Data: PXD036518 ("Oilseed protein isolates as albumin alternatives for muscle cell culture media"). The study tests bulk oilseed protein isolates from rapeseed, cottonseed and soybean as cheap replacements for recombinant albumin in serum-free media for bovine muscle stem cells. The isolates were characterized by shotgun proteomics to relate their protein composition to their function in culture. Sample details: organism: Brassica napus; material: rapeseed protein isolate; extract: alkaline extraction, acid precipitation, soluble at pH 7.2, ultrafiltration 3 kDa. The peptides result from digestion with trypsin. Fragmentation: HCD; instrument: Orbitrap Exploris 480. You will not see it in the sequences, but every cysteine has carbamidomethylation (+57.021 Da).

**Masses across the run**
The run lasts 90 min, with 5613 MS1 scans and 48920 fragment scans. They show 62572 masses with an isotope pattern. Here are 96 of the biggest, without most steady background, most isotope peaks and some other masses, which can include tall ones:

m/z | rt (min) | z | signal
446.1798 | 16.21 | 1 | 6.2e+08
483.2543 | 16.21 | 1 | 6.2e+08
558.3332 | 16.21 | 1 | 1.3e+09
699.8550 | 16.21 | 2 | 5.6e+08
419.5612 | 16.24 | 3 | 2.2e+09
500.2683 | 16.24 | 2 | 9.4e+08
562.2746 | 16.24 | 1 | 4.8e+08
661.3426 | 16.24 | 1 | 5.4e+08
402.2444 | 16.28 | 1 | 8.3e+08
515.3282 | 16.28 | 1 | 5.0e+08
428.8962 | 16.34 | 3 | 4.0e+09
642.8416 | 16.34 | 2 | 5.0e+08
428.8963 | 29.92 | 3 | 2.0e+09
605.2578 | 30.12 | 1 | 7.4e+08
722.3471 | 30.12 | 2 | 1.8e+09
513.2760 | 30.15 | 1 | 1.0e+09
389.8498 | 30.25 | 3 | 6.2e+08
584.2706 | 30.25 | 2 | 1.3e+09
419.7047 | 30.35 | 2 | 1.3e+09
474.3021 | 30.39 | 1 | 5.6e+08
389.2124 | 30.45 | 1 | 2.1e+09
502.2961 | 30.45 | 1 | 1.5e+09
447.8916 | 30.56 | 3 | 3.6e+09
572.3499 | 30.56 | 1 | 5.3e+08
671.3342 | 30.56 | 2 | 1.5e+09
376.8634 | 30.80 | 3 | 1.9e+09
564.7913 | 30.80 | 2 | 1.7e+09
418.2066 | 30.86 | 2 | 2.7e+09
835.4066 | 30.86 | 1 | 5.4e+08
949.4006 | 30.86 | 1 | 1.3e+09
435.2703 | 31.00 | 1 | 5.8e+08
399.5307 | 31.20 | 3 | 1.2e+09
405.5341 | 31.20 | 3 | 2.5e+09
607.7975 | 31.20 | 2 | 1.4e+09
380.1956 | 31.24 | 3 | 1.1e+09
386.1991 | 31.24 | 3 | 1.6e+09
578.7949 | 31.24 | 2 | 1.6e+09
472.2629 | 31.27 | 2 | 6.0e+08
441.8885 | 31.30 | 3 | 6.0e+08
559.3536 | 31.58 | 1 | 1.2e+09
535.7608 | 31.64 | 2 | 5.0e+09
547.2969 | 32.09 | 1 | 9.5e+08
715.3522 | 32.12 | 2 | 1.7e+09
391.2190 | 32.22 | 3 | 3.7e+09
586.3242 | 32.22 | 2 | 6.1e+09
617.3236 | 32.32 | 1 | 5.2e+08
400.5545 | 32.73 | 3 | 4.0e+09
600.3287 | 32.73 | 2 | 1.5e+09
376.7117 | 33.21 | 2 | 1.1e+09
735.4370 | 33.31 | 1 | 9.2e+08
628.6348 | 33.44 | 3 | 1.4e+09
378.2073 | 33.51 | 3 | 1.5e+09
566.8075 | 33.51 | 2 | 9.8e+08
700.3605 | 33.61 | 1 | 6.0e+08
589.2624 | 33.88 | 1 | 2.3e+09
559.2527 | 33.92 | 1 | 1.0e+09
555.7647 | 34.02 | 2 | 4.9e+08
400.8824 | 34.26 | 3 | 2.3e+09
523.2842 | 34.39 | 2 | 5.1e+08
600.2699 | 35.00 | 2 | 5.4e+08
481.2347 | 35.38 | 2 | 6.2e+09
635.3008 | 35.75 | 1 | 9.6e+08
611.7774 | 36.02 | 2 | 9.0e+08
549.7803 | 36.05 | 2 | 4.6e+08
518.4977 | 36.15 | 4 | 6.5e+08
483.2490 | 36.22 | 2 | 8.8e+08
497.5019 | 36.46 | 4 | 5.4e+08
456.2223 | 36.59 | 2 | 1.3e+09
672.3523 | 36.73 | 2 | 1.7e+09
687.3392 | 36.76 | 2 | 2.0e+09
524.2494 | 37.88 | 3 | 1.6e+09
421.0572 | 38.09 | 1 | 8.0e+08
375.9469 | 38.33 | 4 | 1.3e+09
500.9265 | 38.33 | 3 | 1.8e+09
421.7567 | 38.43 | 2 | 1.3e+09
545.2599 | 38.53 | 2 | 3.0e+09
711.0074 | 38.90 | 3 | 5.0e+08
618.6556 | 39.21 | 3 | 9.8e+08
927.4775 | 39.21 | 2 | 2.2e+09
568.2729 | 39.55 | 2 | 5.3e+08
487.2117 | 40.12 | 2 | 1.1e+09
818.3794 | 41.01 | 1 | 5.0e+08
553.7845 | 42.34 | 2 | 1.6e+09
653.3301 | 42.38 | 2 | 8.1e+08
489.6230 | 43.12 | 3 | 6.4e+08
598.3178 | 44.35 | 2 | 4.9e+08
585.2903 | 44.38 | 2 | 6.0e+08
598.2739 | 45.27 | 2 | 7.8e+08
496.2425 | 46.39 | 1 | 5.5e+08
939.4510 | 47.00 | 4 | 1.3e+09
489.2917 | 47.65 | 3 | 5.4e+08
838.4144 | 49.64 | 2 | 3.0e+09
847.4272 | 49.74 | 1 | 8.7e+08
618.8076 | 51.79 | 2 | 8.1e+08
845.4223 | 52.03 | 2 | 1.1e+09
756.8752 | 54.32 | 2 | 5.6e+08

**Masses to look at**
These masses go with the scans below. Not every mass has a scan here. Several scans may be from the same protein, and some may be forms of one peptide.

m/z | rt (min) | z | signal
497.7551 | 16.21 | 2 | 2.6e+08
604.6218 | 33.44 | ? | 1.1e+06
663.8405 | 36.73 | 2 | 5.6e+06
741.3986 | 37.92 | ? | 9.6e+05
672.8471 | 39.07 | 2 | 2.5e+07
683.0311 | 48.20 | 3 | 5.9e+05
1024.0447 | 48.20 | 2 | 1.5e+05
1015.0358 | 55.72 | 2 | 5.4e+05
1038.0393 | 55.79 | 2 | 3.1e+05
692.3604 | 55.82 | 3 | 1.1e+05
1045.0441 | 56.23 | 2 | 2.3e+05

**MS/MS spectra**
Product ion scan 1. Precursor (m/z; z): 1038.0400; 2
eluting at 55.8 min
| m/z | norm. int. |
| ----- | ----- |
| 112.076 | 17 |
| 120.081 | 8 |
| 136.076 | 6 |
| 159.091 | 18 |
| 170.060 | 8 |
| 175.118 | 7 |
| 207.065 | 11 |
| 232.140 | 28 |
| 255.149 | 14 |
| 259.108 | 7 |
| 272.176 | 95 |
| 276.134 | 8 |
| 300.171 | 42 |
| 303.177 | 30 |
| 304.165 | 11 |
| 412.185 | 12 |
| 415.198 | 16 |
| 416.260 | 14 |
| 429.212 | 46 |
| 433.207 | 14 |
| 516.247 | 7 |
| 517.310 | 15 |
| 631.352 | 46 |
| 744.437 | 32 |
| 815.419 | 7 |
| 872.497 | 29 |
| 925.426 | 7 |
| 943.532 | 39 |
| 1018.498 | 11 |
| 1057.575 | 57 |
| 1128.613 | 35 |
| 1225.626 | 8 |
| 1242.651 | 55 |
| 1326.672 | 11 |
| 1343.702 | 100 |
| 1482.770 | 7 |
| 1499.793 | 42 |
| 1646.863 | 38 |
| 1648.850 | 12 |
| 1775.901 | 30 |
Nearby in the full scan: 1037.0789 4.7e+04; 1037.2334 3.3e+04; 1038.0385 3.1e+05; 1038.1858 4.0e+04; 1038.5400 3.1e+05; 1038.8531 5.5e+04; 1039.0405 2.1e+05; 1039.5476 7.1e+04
Candidate sequences:
* WIEFK[Formyl]TNANAQINTLAGR, probability 90%
Fragment assignments: 120.081 imm F; 159.091 imm W; 175.118 y1; 232.140 y2; 272.176 a2; 300.171 b2; 303.177 y3; 304.165 internal FK[Formyl]; 415.198 internal EFK[Formyl]-H2O; 416.260 y4; 429.212 b3; 433.207 internal EFK[Formyl]; 517.310 y5; 631.352 y6; 744.437 y7; 872.497 y8; 943.532 y9; 1018.498 b8; 1057.575 y10; 1128.613 y11; 1225.626 y12-NH3; 1242.651 y12; 1326.672 y13-NH3; 1343.702 y13; 1482.770 y14-NH3; 1499.793 y14; 1646.863 y15; 1775.901 y16

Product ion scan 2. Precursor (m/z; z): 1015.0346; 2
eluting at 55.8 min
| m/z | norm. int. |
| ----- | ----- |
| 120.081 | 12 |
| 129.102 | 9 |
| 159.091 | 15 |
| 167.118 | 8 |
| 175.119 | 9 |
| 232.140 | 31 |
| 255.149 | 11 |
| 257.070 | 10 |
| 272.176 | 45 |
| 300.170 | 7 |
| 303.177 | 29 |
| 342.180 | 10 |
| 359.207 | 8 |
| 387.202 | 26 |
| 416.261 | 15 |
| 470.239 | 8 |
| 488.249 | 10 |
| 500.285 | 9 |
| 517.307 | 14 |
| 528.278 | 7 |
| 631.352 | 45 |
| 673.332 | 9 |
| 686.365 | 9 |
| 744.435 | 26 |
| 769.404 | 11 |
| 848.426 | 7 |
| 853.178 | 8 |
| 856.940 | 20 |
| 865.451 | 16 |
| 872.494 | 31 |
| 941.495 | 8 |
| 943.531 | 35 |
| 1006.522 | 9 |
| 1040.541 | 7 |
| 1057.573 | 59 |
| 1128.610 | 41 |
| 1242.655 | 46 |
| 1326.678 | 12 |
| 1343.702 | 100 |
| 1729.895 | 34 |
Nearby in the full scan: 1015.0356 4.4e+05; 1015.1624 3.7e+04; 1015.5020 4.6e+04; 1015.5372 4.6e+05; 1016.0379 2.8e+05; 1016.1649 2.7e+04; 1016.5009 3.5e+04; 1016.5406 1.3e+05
Compared with scan 1, this peptide measures about 46.01 Da lighter. The peaks in common include that scan's y6, y7, y8, y9, y10, y11, y12 and y13. Shifted by that mass: scan 1's y16 to 1729.895.
Candidate sequences:
* WIE[Dehydrated]FKTNANAQINTLAGR, probability 70%
* none of these, probability 30%
Fragment assignments: 120.081 imm F; 159.091 imm W; 175.119 y1; 232.140 y2; 272.176 a2; 300.170 b2; 303.177 y3; 387.202 internal E[Dehydrated]FK; 416.261 y4; 488.249 internal E[Dehydrated]FKT; 500.285 y5-NH3; 517.307 y5; 631.352 y6; 686.365 b5; 744.435 y7; 769.404 b6-H2O; 856.940 y16-NH3++; 865.451 y16++; 872.494 y8; 943.531 y9; 1006.522 precursor-NH3++; 1040.541 y10-NH3; 1057.573 y10; 1128.610 y11; 1242.655 y12; 1326.678 y13-NH3; 1343.702 y13; 1729.895 y16

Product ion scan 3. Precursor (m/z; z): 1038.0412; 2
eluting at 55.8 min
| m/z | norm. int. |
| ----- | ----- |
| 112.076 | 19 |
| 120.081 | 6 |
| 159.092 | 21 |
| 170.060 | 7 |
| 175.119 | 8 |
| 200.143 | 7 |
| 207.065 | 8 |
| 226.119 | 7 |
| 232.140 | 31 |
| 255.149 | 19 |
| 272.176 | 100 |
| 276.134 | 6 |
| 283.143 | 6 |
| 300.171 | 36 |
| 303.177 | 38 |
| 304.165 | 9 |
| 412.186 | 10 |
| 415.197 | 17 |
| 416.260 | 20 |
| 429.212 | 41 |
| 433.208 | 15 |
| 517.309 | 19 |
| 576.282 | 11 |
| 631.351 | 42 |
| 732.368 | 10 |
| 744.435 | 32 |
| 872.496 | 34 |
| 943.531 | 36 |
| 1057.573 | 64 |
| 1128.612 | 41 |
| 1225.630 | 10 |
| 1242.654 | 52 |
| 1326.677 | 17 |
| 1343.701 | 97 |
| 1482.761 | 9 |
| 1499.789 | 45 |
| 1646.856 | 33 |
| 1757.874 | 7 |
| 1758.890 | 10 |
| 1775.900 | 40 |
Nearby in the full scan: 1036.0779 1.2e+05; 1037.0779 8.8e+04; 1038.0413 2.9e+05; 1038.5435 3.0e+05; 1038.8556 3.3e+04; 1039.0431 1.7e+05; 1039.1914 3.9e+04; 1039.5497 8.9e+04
Same precursor as scan 1 and at about the same time. The peaks in common include that scan's y9, y10, y11, y12, y13, y14, y15 and y16.
Candidate sequences:
* WIEFK[Formyl]TNANAQINTLAGR, probability 90%
Fragment assignments: 120.081 imm F; 159.092 imm W; 175.119 y1; 232.140 y2; 272.176 a2; 300.171 b2; 303.177 y3; 304.165 internal FK[Formyl]; 415.197 internal EFK[Formyl]-H2O; 416.260 y4; 429.212 b3; 433.208 internal EFK[Formyl]; 517.309 y5; 576.282 b4; 631.351 y6; 732.368 b5; 744.435 y7; 872.496 y8; 943.531 y9; 1057.573 y10; 1128.612 y11; 1225.630 y12-NH3; 1242.654 y12; 1326.677 y13-NH3; 1343.701 y13; 1482.761 y14-NH3; 1499.789 y14; 1646.856 y15; 1758.890 y16-NH3; 1775.900 y16

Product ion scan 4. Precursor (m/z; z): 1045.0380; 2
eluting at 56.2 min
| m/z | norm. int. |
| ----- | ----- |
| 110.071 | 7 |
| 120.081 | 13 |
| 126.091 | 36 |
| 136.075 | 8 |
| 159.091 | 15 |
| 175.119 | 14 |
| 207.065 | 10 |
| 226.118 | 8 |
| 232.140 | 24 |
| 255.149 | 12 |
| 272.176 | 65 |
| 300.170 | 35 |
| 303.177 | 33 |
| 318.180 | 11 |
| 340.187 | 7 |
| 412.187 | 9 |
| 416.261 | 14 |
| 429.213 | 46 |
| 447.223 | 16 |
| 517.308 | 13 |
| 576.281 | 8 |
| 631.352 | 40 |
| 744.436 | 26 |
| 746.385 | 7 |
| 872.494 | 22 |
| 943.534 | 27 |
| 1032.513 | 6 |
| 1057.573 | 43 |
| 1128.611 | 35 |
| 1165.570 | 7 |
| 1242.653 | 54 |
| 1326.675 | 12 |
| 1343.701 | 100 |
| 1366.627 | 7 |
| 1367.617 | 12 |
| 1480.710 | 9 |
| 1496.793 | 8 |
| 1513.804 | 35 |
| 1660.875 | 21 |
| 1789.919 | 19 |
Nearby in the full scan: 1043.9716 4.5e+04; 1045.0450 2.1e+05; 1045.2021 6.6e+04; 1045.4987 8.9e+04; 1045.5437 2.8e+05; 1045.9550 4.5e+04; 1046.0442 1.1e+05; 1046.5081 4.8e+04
Against scan 3, this peptide measures about 13.99 Da heavier. Recurring here: that scan's y6, y7, y8, y9, y10, y11, y12 and y13. Moved by the same mass: that scan's y14 to 1513.804, y15 to 1660.875, y16 to 1789.919.
Candidate sequences:
* WIEFK[Acetyl]TNANAQINTLAGR, probability 90%
Fragment assignments: 120.081 imm F; 126.091 imm K(ac)-NH3; 159.091 imm W; 175.119 y1; 232.140 y2; 272.176 a2; 300.170 b2; 303.177 y3; 318.180 internal FK[Acetyl]; 416.261 y4; 429.213 b3; 447.223 internal EFK[Acetyl]; 517.308 y5; 576.281 b4; 631.352 y6; 744.436 y7; 746.385 b5; 872.494 y8; 943.534 y9; 1032.513 b8; 1057.573 y10; 1128.611 y11; 1242.653 y12; 1326.675 y13-NH3; 1343.701 y13; 1496.793 y14-NH3; 1513.804 y14; 1660.875 y15; 1789.919 y16

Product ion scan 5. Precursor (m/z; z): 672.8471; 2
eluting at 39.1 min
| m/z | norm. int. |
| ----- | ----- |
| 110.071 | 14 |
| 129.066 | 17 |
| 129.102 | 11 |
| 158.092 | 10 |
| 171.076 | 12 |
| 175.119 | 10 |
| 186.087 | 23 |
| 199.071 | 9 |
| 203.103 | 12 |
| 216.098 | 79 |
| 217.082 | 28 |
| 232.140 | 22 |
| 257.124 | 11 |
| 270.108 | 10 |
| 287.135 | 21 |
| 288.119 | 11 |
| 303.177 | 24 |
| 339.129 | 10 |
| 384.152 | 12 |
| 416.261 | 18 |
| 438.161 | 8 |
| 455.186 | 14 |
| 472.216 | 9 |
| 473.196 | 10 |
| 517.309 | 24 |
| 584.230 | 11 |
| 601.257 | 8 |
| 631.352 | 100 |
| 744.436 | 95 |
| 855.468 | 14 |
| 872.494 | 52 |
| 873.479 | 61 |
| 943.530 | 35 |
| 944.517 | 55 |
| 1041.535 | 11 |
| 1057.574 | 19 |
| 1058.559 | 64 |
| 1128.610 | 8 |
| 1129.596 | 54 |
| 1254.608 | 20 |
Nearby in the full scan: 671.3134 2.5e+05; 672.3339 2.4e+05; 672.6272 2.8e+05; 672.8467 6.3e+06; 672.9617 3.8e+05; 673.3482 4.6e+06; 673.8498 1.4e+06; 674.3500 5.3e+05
Compared with scan 1, the neutral mass is about 730.39 Da lighter. Shared peaks include that scan's y2, y3, y4, y5, y6, y7, y8 and y9.
Candidate sequences:
* TNAN[Deamidated]AQINTLAGR, probability 60%
* TNANAQ[Deamidated]INTLAGR, probability 35%
These differ only in where the modification sits.
Fragment assignments for the leading candidate: 129.066 internal AG; 158.092 y1-NH3; 175.119 y1; 186.087 internal NA; 199.071 b2-NH3; 216.098 b2; 232.140 y2; 270.108 b3-NH3; 287.135 b3; 303.177 y3; 384.152 b4-H2O; 416.261 y4; 455.186 b5-H2O; 473.196 b5; 517.309 y5; 584.230 b6-NH3; 601.257 b6; 631.352 y6; 744.436 y7; 855.468 y8-NH3; 872.494 y8; 943.530 y9; 1041.535 y10-NH3; 1058.559 y10; 1129.596 y11

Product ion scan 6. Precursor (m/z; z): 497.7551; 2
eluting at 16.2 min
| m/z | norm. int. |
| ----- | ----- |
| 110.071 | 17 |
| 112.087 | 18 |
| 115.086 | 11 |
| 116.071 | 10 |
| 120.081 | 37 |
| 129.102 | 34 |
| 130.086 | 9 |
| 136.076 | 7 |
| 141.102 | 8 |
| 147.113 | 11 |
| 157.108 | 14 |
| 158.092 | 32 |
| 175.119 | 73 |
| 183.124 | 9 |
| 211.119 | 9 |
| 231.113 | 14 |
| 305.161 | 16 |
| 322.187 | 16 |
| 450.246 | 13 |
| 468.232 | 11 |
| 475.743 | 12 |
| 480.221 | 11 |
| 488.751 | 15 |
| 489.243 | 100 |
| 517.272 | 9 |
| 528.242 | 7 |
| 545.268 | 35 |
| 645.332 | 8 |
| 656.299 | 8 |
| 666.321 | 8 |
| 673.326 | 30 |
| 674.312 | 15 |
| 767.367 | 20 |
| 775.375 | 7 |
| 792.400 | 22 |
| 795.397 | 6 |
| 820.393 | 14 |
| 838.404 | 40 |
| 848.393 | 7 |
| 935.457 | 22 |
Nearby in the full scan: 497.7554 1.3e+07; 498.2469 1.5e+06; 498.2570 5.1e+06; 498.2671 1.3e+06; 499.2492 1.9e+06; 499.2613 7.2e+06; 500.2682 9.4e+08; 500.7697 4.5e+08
Candidate sequences:
* RATSEQFR, probability 99%
Fragment assignments: 112.087 imm R-NH3; 120.081 imm F; 157.108 y1-H2O; 158.092 y1-NH3; 175.119 y1; 211.119 b2-NH3; 305.161 y2-NH3; 322.187 y2; 450.246 y3; 488.751 precursor-H2O++; 489.243 precursor-NH3++; 517.272 a5; 528.242 b5-NH3; 545.268 b5; 645.332 a6; 656.299 b6-NH3; 666.321 y5; 673.326 b6; 767.367 y6; 792.400 a7; 820.393 b7; 838.404 y7

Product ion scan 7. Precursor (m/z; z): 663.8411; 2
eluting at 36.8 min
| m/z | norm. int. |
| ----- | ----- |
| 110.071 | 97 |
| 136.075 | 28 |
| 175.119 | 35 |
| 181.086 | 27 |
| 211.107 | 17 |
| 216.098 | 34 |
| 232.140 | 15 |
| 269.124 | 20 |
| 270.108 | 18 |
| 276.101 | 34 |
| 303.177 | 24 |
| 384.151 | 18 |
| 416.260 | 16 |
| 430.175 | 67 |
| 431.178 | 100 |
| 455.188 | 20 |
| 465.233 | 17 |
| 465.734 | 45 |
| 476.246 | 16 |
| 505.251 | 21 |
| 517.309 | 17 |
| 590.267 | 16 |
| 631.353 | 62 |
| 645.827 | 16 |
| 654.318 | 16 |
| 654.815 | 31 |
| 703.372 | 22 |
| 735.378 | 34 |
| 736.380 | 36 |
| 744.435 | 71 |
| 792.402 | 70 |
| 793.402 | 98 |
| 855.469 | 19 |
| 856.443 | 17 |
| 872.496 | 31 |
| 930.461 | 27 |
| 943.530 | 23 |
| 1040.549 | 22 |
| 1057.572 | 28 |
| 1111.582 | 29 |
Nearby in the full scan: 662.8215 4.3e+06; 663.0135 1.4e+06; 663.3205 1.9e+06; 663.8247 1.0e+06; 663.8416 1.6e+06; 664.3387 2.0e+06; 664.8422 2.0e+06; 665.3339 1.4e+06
Compared with scan 1, the neutral mass is about 748.40 Da lighter. Recurring here: that scan's y2, y3, y4, y5, y6, y7, y8 and y9.
Candidate sequences:
* TNAN[Ammonia-loss]AQINTLAGR, probability 65%
* none of these, probability 35%
Fragment assignments: 175.119 y1; 216.098 b2; 232.140 y2; 269.124 b3-H2O; 270.108 b3-NH3; 303.177 y3; 384.151 b4; 416.260 y4; 455.188 b5; 517.309 y5; 631.353 y6; 744.435 y7; 855.469 y8-NH3; 872.496 y8; 943.530 y9; 1040.549 y10; 1111.582 y11

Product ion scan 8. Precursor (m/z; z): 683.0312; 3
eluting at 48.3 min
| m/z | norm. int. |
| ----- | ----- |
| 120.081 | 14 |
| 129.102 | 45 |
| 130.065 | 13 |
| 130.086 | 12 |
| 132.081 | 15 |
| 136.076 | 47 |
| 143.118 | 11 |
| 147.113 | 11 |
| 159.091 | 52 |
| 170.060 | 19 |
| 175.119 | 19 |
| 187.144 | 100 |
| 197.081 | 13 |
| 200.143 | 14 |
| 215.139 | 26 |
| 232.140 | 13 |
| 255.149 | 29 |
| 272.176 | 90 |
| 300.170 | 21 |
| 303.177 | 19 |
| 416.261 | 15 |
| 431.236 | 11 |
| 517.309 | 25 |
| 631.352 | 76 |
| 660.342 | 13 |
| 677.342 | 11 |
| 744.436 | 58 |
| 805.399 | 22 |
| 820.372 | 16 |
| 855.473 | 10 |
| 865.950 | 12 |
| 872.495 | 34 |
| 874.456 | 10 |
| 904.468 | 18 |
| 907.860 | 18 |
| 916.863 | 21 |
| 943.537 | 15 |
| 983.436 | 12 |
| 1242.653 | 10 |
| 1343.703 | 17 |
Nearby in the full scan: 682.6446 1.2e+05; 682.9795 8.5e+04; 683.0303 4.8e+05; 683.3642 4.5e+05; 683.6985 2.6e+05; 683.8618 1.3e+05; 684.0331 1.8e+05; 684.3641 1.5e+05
Against scan 1, this peptide measures about 27.99 Da lighter. Recurring here: that scan's y4, y5, y6, y7, y8, y9, y12 and y13.
Candidate sequences:
* WIEFKTNANAQINTLAGR, probability 99%
Fragment assignments: 120.081 imm F; 159.091 imm W; 175.119 y1; 187.144 internal TL-CO; 215.139 internal TL; 232.140 y2; 272.176 a2; 300.170 b2; 303.177 y3; 416.261 y4; 517.309 y5; 631.352 y6; 744.436 y7; 855.473 y8-NH3; 865.950 y16-NH3++; 872.495 y8; 874.456 y16++; 943.537 y9; 1242.653 y12; 1343.703 y13
Probable co-eluting peptide: YNMNANEILYCTQGQAR [z=3] - 431.236 y4; 660.342 y6; 820.372 y7; 983.436 y8

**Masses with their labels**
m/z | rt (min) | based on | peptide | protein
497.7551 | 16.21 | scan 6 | RATSEQFR | CRUA (or a close relative)
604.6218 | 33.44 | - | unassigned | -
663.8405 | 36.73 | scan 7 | TNAN[Ammonia-loss]AQINTLAGR (uncertain) | CRUA (or a close relative), if the peptide is right
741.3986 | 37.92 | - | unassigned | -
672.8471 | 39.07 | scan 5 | TNAN[Deamidated]AQINTLAGR (site uncertain) | CRUA (or a close relative)
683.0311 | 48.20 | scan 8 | WIEFKTNANAQINTLAGR | CRUA (or a close relative)
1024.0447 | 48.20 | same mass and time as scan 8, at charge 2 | WIEFKTNANAQINTLAGR | CRUA (or a close relative)
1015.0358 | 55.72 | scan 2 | WIE[Dehydrated]FKTNANAQINTLAGR (uncertain) | CRUA (or a close relative), if the peptide is right
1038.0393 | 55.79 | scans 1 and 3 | WIEFK[Formyl]TNANAQINTLAGR | CRUA (or a close relative)
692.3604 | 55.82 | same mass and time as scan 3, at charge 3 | WIEFK[Formyl]TNANAQINTLAGR | CRUA (or a close relative)
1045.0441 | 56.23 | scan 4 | WIEFK[Acetyl]TNANAQINTLAGR | CRUA (or a close relative)

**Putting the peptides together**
- Scans 1, 3, 4, 5, 6 and 8: 3 peptides of Cruciferin (CRUA, P11090). These scans cover residues 411-436 of its 488 residues. Each could also come from a close relative. Scans 2 and 7 may belong here too.